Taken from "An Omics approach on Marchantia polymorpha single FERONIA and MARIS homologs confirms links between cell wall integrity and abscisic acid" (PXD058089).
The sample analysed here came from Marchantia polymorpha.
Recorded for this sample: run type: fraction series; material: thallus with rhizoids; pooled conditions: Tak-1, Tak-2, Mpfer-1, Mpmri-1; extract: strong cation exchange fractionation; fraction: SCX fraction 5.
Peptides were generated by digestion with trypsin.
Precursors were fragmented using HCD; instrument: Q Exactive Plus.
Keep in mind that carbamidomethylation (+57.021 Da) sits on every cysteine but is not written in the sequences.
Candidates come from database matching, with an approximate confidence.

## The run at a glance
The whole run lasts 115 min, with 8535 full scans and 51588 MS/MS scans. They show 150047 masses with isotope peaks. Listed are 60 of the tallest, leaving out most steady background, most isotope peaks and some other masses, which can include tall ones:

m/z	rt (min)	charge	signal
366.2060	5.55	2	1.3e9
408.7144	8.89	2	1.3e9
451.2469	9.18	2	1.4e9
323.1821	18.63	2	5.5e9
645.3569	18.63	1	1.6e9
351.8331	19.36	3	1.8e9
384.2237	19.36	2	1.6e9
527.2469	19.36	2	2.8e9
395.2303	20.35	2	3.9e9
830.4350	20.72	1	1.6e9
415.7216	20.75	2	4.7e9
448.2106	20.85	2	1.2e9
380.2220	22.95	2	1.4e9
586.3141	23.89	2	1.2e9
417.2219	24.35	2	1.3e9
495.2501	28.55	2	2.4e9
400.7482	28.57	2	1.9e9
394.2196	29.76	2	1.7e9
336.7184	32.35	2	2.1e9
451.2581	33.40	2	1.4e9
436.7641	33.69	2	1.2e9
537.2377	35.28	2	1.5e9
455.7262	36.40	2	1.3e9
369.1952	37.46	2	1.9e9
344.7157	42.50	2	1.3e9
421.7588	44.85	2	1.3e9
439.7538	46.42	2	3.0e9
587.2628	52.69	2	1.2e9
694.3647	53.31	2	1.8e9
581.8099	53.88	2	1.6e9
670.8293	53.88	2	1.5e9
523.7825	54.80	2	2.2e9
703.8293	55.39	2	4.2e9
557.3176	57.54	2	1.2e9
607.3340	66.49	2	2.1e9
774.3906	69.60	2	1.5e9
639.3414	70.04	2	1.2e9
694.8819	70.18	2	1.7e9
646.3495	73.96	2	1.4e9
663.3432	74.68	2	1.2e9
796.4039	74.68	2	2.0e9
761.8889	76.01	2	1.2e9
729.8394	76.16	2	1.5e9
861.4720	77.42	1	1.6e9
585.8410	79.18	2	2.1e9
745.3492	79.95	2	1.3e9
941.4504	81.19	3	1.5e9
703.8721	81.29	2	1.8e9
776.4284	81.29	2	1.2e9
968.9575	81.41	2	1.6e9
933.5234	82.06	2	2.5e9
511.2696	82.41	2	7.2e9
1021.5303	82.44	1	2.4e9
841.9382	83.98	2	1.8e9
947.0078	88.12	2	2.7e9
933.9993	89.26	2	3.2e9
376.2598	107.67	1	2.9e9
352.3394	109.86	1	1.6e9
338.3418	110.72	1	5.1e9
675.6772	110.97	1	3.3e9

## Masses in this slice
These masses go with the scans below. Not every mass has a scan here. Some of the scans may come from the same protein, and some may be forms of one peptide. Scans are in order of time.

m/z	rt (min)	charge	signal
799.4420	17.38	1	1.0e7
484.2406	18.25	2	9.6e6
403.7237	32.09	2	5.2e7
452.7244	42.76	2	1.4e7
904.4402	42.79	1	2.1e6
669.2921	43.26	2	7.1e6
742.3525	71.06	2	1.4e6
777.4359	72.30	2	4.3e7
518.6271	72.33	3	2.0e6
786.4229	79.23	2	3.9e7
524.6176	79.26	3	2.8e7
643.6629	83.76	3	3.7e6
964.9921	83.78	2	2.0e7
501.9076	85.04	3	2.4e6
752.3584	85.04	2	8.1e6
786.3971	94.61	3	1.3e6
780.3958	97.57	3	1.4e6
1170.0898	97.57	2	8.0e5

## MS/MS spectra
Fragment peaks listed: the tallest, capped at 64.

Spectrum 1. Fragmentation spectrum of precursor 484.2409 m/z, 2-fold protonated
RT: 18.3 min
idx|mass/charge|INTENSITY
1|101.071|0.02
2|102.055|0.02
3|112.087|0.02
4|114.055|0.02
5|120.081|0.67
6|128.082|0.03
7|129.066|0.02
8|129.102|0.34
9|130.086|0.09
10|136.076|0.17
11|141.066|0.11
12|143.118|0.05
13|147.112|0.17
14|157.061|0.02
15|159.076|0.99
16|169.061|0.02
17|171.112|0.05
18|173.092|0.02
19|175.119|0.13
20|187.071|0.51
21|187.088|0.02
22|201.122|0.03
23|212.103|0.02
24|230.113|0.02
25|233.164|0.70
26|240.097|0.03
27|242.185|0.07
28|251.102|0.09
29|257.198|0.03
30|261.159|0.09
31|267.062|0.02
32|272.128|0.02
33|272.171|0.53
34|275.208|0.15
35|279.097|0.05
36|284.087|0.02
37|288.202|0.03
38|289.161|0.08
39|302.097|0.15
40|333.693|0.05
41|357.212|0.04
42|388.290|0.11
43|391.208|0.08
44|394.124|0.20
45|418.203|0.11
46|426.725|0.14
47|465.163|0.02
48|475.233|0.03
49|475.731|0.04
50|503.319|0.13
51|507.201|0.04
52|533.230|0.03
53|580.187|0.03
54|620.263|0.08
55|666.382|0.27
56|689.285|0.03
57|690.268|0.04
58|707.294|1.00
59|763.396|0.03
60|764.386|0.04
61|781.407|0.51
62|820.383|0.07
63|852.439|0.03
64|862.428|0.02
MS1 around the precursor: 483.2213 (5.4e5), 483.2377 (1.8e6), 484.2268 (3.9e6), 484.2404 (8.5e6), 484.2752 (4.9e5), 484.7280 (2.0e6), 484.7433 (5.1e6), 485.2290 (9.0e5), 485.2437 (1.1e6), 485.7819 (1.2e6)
Candidates:
#1 DADYDLKK (0.99)
From: Mannosylglycerate hydrolase MGH1-like glycoside hydrolase domain-containing protein (AXG93_203s1060, A0A176VKA5)
Marked peaks:
a2: 159.076
b2: 187.071
y6: 781.407
y1-H2O: 129.102
y5: 666.382
internal-DYD: 394.124
Y immonium: 136.076
y1: 147.112
y2: 275.208
b3: 302.097
y7 2+: 426.725
y4: 503.319
y3: 388.290
y1-NH3: 130.086
internal-DY-CO: 251.102
y6 2+: 391.208
internal-LK: 242.185
y5 2+: 333.693
internal-DY: 279.097
y6-NH3: 764.386
internal-DLK: 357.212
precursor-NH3 2+: 475.731
b5: 580.187
y2-H2O: 257.198
precursor-H2O 2+: 475.233
y6-H2O: 763.396
y7: 852.439
b2-H2O: 169.061
b3-H2O: 284.087
b4: 465.163
Further peaks fit a co-eluting peptide: FISSDENR, 2+, precursor 484.23. Ions: y1 175.119, b2 261.159, y2 289.161, y3 418.203, y4 533.230, y5 620.263, y6 707.294, y7 820.383

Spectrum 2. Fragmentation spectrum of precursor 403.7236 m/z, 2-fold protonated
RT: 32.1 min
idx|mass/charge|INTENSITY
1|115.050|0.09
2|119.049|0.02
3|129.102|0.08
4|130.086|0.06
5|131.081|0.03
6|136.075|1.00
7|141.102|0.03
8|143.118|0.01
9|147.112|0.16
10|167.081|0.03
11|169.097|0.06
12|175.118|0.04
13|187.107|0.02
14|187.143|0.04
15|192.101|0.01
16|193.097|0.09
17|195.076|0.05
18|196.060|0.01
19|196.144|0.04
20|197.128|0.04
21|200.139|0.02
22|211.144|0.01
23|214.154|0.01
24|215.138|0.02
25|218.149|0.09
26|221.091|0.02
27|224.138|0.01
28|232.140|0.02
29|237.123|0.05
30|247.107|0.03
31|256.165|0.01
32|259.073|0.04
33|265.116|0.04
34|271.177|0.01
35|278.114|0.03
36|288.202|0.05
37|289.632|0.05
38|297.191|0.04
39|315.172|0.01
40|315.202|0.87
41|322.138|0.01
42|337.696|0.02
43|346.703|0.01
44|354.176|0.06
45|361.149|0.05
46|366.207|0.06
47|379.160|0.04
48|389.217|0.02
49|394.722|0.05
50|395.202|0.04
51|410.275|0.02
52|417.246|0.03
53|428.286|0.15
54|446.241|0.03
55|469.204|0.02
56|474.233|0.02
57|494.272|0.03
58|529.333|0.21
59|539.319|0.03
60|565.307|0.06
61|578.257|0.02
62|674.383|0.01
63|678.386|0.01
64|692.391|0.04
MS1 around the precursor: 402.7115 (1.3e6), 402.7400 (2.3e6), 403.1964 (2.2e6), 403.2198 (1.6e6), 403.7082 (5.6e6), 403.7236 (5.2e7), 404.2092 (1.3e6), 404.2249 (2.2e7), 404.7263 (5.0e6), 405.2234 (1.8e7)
Candidates:
#1 GGYTIPAK (0.99)
From: Mannosylglycerate hydrolase MGH1-like glycoside hydrolase domain-containing protein (AXG93_203s1060, A0A176VKA5)
Marked peaks:
Y immonium: 136.075
y3: 315.202
y5: 529.333
y1: 147.112
y4: 428.286
y2: 218.149
b2: 115.050
internal-GY-CO: 193.097
y1-H2O: 129.102
internal-PA: 169.097
y1-NH3: 130.086
y7-H2O 2+: 366.207
precursor-H2O 2+: 394.722
b4-H2O: 361.149
internal-YT-CO: 237.123
internal-YT: 265.116
internal-TI-H2O: 197.128
y3-H2O: 297.191
y6: 692.391
b4: 379.160
internal-TI-CO: 187.143
internal-YT-H2O: 247.107
b3: 278.114
internal-PA-CO: 141.102
y6-H2O 2+: 337.696
internal-GY: 221.091
internal-TI: 215.138
y2-H2O: 200.139
b5-H2O: 474.233
y4-H2O: 410.275
y6 2+: 346.703
y5-H2O 2+: 256.165
y6-H2O: 674.383
internal-IP: 211.144
internal-GYT: 322.138

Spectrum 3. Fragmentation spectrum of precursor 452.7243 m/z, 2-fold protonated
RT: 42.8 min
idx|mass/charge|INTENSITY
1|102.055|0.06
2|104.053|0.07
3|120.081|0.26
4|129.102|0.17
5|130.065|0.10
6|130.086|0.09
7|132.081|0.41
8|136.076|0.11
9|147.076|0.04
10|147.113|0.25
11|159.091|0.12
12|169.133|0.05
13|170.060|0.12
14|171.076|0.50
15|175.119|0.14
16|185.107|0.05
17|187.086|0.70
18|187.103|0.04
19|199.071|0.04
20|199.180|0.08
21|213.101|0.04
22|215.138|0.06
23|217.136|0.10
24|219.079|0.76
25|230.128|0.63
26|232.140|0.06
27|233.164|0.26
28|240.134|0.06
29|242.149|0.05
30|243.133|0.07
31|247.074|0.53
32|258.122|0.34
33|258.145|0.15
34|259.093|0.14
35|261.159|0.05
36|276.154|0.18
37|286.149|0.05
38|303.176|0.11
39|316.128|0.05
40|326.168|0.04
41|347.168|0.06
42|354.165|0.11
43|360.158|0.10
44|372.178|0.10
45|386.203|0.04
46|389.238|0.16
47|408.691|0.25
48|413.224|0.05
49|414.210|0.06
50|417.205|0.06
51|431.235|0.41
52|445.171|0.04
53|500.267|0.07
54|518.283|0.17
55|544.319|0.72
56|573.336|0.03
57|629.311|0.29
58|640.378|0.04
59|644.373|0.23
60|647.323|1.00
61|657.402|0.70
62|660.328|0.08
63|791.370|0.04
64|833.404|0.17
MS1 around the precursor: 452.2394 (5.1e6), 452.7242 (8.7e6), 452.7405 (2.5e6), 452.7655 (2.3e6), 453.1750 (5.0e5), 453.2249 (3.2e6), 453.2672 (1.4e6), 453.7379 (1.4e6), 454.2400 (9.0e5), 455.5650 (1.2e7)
Candidates:
#1 AWEELEK (0.99)
From: Mannosylglycerate hydrolase MGH1-like glycoside hydrolase domain-containing protein (AXG93_203s1060, A0A176VKA5)
Marked peaks:
y5: 647.323
a2: 230.128
b2: 258.122
y5-H2O: 629.311
y1: 147.113
y6-NH3 2+: 408.691
y2: 276.154
y4: 518.283
y1-H2O: 129.102
y6: 833.404
y3: 389.238
y2-H2O: 258.145
W immonium: 159.091
internal-EEL-H2O: 354.165
internal-EEL: 372.178
y1-NH3: 130.086
y4-H2O: 500.267
y6 2+: 417.205
E immonium: 102.055
internal-WEE: 445.171
Further peaks fit a co-eluting peptide: DMLLQQR, 2+, precursor 452.24. Ions: y1 175.119, b2 247.074, y2 303.176, b3 360.158, y3 431.235, y4 544.319, y5 657.402

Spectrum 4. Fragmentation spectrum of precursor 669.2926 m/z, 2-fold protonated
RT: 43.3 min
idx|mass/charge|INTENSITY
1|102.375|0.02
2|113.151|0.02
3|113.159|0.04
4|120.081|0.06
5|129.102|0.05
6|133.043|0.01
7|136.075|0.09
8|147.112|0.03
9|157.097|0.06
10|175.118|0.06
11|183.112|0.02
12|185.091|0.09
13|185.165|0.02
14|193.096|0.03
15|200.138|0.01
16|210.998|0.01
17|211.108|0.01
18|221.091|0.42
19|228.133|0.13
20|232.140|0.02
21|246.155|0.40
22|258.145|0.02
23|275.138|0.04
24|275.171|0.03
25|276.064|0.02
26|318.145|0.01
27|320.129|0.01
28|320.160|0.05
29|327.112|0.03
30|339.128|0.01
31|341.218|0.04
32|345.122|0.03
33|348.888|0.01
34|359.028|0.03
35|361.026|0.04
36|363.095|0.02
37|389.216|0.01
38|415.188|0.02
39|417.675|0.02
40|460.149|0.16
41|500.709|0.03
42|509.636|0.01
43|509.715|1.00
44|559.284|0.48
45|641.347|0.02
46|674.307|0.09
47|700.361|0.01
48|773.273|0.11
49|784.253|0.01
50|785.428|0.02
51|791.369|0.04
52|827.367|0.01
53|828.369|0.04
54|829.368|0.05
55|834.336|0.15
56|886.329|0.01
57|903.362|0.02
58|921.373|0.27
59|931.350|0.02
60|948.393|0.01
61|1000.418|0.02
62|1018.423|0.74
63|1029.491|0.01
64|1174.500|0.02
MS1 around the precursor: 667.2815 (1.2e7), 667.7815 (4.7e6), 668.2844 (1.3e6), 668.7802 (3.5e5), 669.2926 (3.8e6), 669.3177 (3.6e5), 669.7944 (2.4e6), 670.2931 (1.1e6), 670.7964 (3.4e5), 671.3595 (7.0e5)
Candidates:
#1 YGVPSCDPTDAR (0.99)
From: Mannosylglycerate hydrolase MGH1-like glycoside hydrolase domain-containing protein (AXG93_203s1060, A0A176VKA5)
Marked peaks:
y9 2+: 509.715
y9: 1018.423
y5: 559.284
b2: 221.091
y2: 246.155
y8: 921.373
internal-PSCD: 460.149
y7: 834.336
Y immonium: 136.075
y6: 674.307
internal-PS: 185.091
internal-GV: 157.097
y1: 175.118
b3: 320.160
internal-GV-CO: 129.102
a2: 193.096
y9-H2O 2+: 500.709
internal-PSC-H2O: 327.112
internal-PSC: 345.122
internal-SCD: 363.095
y7 2+: 417.675
y8-H2O: 903.362
internal-CD: 276.064
y9-H2O: 1000.418
C(cam) immonium: 133.043

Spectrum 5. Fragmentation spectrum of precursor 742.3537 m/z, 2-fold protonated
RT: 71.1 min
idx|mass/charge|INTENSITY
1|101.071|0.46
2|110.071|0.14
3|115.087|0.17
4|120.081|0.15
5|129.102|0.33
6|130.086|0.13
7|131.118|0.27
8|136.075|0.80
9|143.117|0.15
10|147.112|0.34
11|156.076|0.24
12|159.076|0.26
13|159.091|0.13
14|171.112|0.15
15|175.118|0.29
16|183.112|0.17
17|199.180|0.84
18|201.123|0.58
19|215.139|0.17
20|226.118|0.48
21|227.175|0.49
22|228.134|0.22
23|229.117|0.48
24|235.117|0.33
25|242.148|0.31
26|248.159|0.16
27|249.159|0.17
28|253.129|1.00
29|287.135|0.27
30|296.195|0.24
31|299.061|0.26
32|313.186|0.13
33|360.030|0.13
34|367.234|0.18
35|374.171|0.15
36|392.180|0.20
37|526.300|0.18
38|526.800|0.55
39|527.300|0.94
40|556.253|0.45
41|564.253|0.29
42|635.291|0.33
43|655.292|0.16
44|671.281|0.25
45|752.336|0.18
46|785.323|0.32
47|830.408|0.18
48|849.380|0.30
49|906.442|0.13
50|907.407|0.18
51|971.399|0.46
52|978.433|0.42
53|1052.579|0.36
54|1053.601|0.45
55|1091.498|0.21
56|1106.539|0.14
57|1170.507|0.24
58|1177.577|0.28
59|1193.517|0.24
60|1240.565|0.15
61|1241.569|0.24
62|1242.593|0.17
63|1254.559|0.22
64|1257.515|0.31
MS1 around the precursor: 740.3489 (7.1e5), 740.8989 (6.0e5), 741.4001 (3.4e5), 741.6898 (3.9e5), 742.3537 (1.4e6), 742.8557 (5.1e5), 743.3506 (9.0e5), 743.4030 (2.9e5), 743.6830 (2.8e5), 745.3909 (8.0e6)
Candidates:
#1 LLSAQWNDGM(+15.99)VPH (0.99)
From: Mannosylglycerate hydrolase MGH1-like glycoside hydrolase domain-containing protein (AXG93_203s1060, A0A176VKA5)
Marked peaks:
y2: 253.129
a2: 199.180
b2: 227.175
y8: 971.399
Q immonium: 101.071
y5: 556.253
y2-H2O: 235.117
y7: 785.323
internal-SAQ: 287.135
y6: 671.281
y10: 1170.507
b3-H2O: 296.195
y1: 156.076
b4-H2O: 367.234
y8-CH4SO: 907.407
H immonium: 110.071
W immonium: 159.091

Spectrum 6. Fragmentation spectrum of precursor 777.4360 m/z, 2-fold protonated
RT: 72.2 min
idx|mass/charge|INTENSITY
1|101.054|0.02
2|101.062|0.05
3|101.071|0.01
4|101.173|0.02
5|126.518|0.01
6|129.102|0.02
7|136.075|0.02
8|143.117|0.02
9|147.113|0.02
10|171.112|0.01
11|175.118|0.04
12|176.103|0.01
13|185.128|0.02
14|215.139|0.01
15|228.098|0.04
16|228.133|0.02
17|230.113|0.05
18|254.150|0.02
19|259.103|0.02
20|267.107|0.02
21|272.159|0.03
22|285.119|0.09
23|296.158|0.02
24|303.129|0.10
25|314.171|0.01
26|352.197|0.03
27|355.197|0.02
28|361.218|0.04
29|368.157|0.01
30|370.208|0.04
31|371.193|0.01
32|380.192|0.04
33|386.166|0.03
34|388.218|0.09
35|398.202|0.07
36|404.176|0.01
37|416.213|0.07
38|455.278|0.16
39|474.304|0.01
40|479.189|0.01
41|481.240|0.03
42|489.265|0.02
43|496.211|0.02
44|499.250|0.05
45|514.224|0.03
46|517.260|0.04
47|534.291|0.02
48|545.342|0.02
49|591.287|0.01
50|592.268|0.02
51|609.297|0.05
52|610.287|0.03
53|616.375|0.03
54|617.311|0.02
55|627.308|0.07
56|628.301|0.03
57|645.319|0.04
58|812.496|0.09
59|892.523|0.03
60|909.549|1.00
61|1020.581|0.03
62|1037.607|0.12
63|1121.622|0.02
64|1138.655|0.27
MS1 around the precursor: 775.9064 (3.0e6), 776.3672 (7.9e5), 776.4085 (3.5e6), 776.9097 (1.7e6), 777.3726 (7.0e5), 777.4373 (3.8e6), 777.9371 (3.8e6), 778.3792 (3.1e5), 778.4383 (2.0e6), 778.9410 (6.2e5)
Candidates:
#1 GSTGITQPPVAAISVR (0.99)
From: Mannosylglycerate hydrolase MGH1-like glycoside hydrolase domain-containing protein (AXG93_203s1060, A0A176VKA5)
Marked peaks:
y9: 909.549
y11: 1138.655
y9 2+: 455.278
y10: 1037.607
b4: 303.129
a5: 388.218
b4-H2O: 285.119
y8: 812.496
b5: 416.213
b5-H2O: 398.202
b7-H2O: 627.308
internal-TQ: 230.113
b6-H2O: 499.250
b6: 517.260
y1: 175.118
y3: 361.218
b7: 645.319
b3-H2O: 228.098
y6: 616.375
internal-TGI: 272.159
y10-NH3: 1020.581
y9-NH3: 892.523
y5: 545.342
a6: 489.265
y11-NH3: 1121.622
internal-AI: 185.128
internal-GI-CO: 143.117
internal-TGI-H2O: 254.150
internal-GI: 171.112
y4: 474.304
internal-IT: 215.139
Q immonium: 101.071

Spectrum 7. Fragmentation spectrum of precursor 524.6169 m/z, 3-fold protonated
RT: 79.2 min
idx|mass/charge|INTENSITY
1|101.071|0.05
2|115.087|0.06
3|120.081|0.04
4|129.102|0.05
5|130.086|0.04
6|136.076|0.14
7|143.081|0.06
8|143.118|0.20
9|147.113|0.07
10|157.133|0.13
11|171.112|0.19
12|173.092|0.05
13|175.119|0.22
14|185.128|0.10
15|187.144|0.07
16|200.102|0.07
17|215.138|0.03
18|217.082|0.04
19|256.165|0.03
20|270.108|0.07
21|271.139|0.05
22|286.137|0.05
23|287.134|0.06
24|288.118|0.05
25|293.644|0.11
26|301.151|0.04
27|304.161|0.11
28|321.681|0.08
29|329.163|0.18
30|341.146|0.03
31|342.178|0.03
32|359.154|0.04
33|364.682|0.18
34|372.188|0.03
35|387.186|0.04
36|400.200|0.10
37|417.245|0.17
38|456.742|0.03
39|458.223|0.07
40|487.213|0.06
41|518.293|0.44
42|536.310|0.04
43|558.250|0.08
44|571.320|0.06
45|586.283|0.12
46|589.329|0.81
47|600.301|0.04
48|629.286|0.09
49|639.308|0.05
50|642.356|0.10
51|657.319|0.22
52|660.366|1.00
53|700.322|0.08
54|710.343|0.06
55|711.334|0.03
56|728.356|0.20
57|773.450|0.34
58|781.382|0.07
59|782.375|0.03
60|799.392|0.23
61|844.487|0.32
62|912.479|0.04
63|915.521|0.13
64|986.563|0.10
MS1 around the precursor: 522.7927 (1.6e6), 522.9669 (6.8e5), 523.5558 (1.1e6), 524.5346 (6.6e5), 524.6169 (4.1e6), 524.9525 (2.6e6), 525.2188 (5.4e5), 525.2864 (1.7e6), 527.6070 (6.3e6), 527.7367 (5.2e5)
Candidates:
#1 VADTAQAAALAATLER (0.99)
From: Mannosylglycerate hydrolase MGH1-like glycoside hydrolase domain-containing protein (AXG93_203s1060, A0A176VKA5)
Marked peaks:
y6: 660.366
y5: 589.329
y4: 518.293
y7: 773.450
y8: 844.487
b9: 799.392
y1: 175.119
b7: 657.319
a2: 143.118
b8: 728.356
b2: 171.112
y3: 417.245
y9: 915.521
internal-AL-CO: 157.133
b6: 586.283
y2: 304.161
internal-AL: 185.128
y6-H2O: 642.356
y10: 986.563
y6-H2O 2+: 321.681
b5: 458.223
internal-ADT-H2O: 270.108
internal-TL-CO: 187.144
b9-H2O: 781.382
internal-AQ: 200.102
internal-AA-CO: 115.087
b8-H2O: 710.343
y2-NH3: 287.134
y5-H2O: 571.320
internal-AA: 143.081
Q immonium: 101.071
b3: 286.137
internal-TA: 173.092
b7-H2O: 639.308
internal-ADT: 288.118
internal-AQA: 271.139
internal-TAQ: 301.151
internal-DT: 217.082
b10: 912.479
b4: 387.186
internal-ADTA: 359.154
internal-AAL: 256.165
internal-TL: 215.138
internal-AQAA: 342.178
internal-TAQA: 372.188
b8-NH3: 711.334

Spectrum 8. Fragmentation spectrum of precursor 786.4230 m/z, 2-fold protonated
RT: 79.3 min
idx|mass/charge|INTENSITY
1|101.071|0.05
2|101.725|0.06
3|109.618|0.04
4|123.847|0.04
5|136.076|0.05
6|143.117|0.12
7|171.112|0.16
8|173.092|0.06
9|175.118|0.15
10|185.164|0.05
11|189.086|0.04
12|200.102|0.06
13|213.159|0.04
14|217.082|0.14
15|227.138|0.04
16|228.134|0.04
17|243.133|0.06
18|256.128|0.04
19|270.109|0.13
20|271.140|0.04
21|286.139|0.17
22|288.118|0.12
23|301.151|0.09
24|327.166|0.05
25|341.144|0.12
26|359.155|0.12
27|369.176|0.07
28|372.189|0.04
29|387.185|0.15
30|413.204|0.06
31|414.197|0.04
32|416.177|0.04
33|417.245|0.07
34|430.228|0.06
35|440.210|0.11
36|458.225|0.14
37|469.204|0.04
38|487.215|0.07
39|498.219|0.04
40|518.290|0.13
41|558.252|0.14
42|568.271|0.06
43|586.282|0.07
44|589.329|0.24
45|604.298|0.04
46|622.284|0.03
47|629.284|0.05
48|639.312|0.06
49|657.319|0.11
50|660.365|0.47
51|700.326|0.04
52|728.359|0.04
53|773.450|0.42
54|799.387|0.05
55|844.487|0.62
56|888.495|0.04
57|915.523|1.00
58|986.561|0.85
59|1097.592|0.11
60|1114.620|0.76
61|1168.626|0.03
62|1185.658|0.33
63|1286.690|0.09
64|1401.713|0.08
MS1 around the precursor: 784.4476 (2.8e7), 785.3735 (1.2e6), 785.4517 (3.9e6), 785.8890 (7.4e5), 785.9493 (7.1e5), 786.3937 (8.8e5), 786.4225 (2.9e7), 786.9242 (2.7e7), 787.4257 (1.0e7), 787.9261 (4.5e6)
The same neutral mass as scan 7, in a different charge state and at about the same time. Recurring here: that scan's y3, y4, y5, y6, y7, y8, y9 and y10.
Candidates:
#1 VADTAQAAALAATLER (0.99)
From: Mannosylglycerate hydrolase MGH1-like glycoside hydrolase domain-containing protein (AXG93_203s1060, A0A176VKA5)
Marked peaks:
y9: 915.523
y10: 986.561
y11: 1114.620
y8: 844.487
y6: 660.365
y7: 773.450
y12: 1185.658
y5: 589.329
b3: 286.139
b2: 171.112
b4: 387.185
y1: 175.118
internal-DT: 217.082
b5: 458.225
y4: 518.290
internal-ADT-H2O: 270.109
internal-ADT: 288.118
internal-ADTA: 359.155
a2: 143.117
b5-H2O: 440.210
y11-NH3: 1097.592
b7: 657.319
internal-TAQ: 301.151
b4-H2O: 369.176
y3: 417.245
b6: 586.282
internal-TA: 173.092
a5: 430.228
b6-H2O: 568.271
b7-H2O: 639.312
internal-LE: 243.133
internal-AQ: 200.102
b9: 799.387
Q immonium: 101.071
internal-AQA: 271.140
internal-TAQA: 372.189
internal-DT-CO: 189.086
b8: 728.359
internal-DTAQ: 416.177
y12-NH3: 1168.626

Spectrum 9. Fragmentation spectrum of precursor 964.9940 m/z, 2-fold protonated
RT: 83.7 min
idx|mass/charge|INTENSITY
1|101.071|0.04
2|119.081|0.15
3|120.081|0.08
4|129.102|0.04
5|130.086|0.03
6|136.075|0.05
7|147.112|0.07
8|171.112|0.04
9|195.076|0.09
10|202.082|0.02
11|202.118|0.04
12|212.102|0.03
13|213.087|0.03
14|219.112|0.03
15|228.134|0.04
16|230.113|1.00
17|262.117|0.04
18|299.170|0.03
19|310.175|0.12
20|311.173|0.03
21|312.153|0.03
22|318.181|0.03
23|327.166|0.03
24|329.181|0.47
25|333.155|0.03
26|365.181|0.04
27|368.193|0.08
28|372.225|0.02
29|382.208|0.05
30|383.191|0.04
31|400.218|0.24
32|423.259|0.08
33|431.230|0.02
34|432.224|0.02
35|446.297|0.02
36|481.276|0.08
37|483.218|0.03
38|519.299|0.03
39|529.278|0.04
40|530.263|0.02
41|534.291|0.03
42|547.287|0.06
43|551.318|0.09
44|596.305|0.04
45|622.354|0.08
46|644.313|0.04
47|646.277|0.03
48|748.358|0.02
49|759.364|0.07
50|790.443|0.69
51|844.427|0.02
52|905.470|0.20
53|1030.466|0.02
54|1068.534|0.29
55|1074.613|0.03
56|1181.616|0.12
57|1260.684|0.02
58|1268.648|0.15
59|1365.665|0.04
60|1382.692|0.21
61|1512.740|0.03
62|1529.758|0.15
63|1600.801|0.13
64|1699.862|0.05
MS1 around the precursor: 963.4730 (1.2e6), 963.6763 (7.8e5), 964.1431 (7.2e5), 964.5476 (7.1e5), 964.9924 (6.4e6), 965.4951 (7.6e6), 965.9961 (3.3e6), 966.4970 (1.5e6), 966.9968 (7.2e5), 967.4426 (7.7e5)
Candidates:
#1 TQVAFNSLYDPAAQIYK (0.99)
From: Mannosylglycerate hydrolase MGH1-like glycoside hydrolase domain-containing protein (AXG93_203s1060, A0A176VKA5)
Marked peaks:
b2: 230.113
y7: 790.443
b3: 329.181
y9: 1068.534
b4: 400.218
y12: 1382.692
y8: 905.470
y13: 1529.758
y11: 1268.648
y14: 1600.801
y2: 310.175
y10: 1181.616
y4: 551.318
internal-PAAQI: 481.276
F immonium: 120.081
y3: 423.259
y5: 622.354
internal-PAAQ: 368.193
y1: 147.112
b5: 547.287
y15: 1699.862
Y immonium: 136.075
b4-H2O: 382.208
y1-H2O: 129.102
a2: 202.118
internal-FN: 262.117
internal-QV: 228.134
internal-VA: 171.112
b5-H2O: 529.278
Q immonium: 101.071
y12-NH3: 1365.665
b4-NH3: 383.191
b3-H2O: 311.173
b2-H2O: 212.102
y13-NH3: 1512.740
internal-QVA: 299.170
y4-NH3: 534.291
y1-NH3: 130.086
internal-VAF: 318.181
b3-NH3: 312.153
internal-AF: 219.112
b2-NH3: 213.087
internal-AFN: 333.155
b7: 748.358
internal-NS: 202.082
internal-VAFN: 432.224
a4: 372.225
b5-NH3: 530.263

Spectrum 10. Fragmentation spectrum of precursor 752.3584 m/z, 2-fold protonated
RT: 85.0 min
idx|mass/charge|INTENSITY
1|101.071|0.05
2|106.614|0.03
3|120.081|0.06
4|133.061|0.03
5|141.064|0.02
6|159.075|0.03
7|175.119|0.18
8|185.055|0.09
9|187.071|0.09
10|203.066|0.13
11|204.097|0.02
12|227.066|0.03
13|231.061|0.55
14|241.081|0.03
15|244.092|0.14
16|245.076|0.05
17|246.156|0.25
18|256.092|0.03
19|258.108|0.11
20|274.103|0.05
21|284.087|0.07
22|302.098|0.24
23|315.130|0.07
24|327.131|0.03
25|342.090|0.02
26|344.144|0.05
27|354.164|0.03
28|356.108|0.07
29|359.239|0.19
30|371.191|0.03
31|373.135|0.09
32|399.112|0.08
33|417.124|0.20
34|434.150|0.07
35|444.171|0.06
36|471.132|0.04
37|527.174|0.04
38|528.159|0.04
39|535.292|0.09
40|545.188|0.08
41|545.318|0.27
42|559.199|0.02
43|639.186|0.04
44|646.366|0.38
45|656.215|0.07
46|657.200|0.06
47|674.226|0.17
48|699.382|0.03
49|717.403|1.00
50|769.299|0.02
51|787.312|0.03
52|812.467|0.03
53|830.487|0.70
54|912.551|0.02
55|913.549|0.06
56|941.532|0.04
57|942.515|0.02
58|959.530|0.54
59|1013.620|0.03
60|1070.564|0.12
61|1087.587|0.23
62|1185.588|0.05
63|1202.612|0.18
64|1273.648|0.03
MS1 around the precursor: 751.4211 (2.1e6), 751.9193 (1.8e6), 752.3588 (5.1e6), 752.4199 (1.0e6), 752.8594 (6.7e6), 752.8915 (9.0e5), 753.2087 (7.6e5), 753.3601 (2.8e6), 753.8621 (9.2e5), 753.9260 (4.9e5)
Candidates:
#1 DDADQEIATWIAR (0.99)
From: Mannosylglycerate hydrolase MGH1-like glycoside hydrolase domain-containing protein (AXG93_203s1060, A0A176VKA5)
Marked peaks:
y6: 717.403
y7: 830.487
b2: 231.061
y8: 959.530
y5: 646.366
y4: 545.318
y2: 246.156
b3: 302.098
y9: 1087.587
b4: 417.124
y3: 359.239
y10: 1202.612
y1: 175.119
b6: 674.226
internal-DQ: 244.092
a2: 203.066
y9-NH3: 1070.564
internal-QE: 258.108
internal-DA: 187.071
y9-H2O 2+: 535.292
internal-DQE: 373.135
b5: 545.188
b4-H2O: 399.112
b6-H2O: 656.215
internal-ADQ: 315.130
b3-H2O: 284.087
b6-NH3: 657.200
internal-ADQE: 444.171
a3: 274.103
Q immonium: 101.071
y10-NH3: 1185.588
b5-H2O: 527.174
b5-NH3: 528.159
internal-DA-CO: 159.075
b7: 787.312
internal-QEI: 371.191
y11: 1273.648
b7-H2O: 769.299

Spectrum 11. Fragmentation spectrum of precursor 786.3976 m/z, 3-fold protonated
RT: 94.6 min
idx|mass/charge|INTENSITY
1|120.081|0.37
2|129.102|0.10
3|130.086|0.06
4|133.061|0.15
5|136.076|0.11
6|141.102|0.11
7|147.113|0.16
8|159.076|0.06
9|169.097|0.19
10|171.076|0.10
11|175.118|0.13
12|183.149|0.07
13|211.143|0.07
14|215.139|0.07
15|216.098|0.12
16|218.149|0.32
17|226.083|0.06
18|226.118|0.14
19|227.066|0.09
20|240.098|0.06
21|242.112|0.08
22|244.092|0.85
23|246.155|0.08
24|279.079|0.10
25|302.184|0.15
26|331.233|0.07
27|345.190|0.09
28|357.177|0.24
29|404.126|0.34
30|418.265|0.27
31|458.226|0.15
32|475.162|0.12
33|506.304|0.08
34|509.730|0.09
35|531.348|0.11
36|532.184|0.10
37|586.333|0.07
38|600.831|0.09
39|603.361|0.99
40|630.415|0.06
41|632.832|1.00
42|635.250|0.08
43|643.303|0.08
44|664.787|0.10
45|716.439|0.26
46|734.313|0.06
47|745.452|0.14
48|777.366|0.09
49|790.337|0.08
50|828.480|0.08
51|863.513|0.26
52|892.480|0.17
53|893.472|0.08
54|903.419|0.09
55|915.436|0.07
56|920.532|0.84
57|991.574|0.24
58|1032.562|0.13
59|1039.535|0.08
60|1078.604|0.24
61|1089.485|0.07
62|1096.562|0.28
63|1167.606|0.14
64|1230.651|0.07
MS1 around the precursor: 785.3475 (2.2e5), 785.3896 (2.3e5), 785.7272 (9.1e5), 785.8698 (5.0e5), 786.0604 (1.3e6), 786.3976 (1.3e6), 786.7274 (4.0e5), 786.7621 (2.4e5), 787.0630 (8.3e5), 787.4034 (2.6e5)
Candidates:
#1 DQLTGQM(+15.99)IDASTSAGFLPLFAR picked at isotope +2 (0.99)
From: Mannosylglycerate hydrolase MGH1-like glycoside hydrolase domain-containing protein (AXG93_203s1060, A0A176VKA5)
Marked peaks:
y5: 603.361
b2: 244.092
y8: 920.532
F immonium: 120.081
y6: 716.439
y7: 863.513
y9: 991.574
b3: 357.177
y10: 1078.604
b4: 458.226
y5 2+: 302.184
y1: 175.118
a2: 216.098
b8: 903.419
b2-NH3: 227.066
y2: 246.155
b6: 643.303
y4: 506.304
b7: 790.337
internal-LP: 211.143
internal-LP-CO: 183.149
y5-NH3: 586.333
b10: 1089.485
internal-LT: 215.139
b2-H2O: 226.083
internal-TG: 159.076

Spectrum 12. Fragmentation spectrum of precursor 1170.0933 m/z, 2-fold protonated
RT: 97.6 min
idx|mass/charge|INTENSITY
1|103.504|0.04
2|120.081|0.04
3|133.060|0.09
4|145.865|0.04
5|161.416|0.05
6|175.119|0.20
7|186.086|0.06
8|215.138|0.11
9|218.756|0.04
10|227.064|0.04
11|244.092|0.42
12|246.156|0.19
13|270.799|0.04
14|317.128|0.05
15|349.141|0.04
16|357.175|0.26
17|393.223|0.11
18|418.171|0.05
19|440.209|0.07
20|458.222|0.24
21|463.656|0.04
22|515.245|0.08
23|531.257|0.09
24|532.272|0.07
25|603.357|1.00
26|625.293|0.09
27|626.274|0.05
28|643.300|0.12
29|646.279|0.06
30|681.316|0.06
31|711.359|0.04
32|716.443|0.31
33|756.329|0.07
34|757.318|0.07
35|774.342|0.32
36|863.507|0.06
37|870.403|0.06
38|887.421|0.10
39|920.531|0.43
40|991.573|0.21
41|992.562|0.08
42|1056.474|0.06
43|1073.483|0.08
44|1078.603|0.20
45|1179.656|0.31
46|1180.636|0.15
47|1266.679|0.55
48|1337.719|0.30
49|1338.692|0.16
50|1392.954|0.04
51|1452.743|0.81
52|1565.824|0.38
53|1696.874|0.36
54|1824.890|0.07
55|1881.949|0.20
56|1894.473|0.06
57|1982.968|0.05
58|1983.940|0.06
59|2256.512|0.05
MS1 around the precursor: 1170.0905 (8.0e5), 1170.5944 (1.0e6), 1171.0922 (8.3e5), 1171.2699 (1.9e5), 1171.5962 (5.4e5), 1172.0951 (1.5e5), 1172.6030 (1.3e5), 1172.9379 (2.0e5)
Candidates:
#1 DQLTGQMIDASTSAGFLPLFAR (0.99)
From: Mannosylglycerate hydrolase MGH1-like glycoside hydrolase domain-containing protein (AXG93_203s1060, A0A176VKA5)
Marked peaks:
y5: 603.357
y14: 1452.743
y12: 1266.679
y8: 920.531
b2: 244.092
y15: 1565.824
y16: 1696.874
b7: 774.342
y11: 1179.656
y6: 716.443
y13: 1337.719
b3: 357.175
b4: 458.222
y9: 991.573
y10: 1078.603
y1: 175.119
y18: 1881.949
y2: 246.156
b6: 643.300
internal-LT: 215.138
y3: 393.223
b8: 887.421
b6-H2O: 625.293
b5: 515.245
b10: 1073.483
b4-H2O: 440.209
b7-H2O: 756.329
b7-NH3: 757.318
b10-NH3: 1056.474
b8-NH3: 870.403
y7: 863.507
internal-GQ: 186.086
b6-NH3: 626.274
y19: 1982.968
internal-TGQM: 418.171
internal-GQM: 317.128
b2-NH3: 227.064
F immonium: 120.081

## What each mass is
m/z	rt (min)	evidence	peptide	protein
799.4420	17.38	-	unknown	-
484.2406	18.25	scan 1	DADYDLKK	Mannosylglycerate hydrolase MGH1-like glycoside hydrolase domain-containing protein (A0A176VKA5)
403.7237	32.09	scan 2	GGYTIPAK	Mannosylglycerate hydrolase MGH1-like glycoside hydrolase domain-containing protein (A0A176VKA5)
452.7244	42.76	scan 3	AWEELEK	Mannosylglycerate hydrolase MGH1-like glycoside hydrolase domain-containing protein (A0A176VKA5)
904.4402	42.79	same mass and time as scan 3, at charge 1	AWEELEK	Mannosylglycerate hydrolase MGH1-like glycoside hydrolase domain-containing protein (A0A176VKA5)
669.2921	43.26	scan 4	YGVPSCDPTDAR	Mannosylglycerate hydrolase MGH1-like glycoside hydrolase domain-containing protein (A0A176VKA5)
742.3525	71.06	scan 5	LLSAQWNDGM(+15.99)VPH	Mannosylglycerate hydrolase MGH1-like glycoside hydrolase domain-containing protein (A0A176VKA5)
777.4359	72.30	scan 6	GSTGITQPPVAAISVR	Mannosylglycerate hydrolase MGH1-like glycoside hydrolase domain-containing protein (A0A176VKA5)
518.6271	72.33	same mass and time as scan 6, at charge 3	GSTGITQPPVAAISVR	Mannosylglycerate hydrolase MGH1-like glycoside hydrolase domain-containing protein (A0A176VKA5)
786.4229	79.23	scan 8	VADTAQAAALAATLER	Mannosylglycerate hydrolase MGH1-like glycoside hydrolase domain-containing protein (A0A176VKA5)
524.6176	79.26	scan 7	VADTAQAAALAATLER	Mannosylglycerate hydrolase MGH1-like glycoside hydrolase domain-containing protein (A0A176VKA5)
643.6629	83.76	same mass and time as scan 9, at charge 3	TQVAFNSLYDPAAQIYK	Mannosylglycerate hydrolase MGH1-like glycoside hydrolase domain-containing protein (A0A176VKA5)
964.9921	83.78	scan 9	TQVAFNSLYDPAAQIYK	Mannosylglycerate hydrolase MGH1-like glycoside hydrolase domain-containing protein (A0A176VKA5)
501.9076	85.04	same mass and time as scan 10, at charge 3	DDADQEIATWIAR	Mannosylglycerate hydrolase MGH1-like glycoside hydrolase domain-containing protein (A0A176VKA5)
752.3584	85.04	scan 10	DDADQEIATWIAR	Mannosylglycerate hydrolase MGH1-like glycoside hydrolase domain-containing protein (A0A176VKA5)
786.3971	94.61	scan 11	DQLTGQM(+15.99)IDASTSAGFLPLFAR picked at isotope +2	Mannosylglycerate hydrolase MGH1-like glycoside hydrolase domain-containing protein (A0A176VKA5)
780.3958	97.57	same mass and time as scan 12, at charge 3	DQLTGQMIDASTSAGFLPLFAR	Mannosylglycerate hydrolase MGH1-like glycoside hydrolase domain-containing protein (A0A176VKA5)
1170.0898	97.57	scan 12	DQLTGQMIDASTSAGFLPLFAR	Mannosylglycerate hydrolase MGH1-like glycoside hydrolase domain-containing protein (A0A176VKA5)

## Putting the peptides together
- Scans 1, 2, 3, 4, 5, 6, 7, 8, 9, 10, 11 and 12: 10 peptides of Mannosylglycerate hydrolase MGH1-like glycoside hydrolase domain-containing protein (AXG93_203s1060, A0A176VKA5). These scans cover residues 307-314, 340-359, 384-399, 503-510, 545-574, 577-614 and 621-632 of its 711 residues.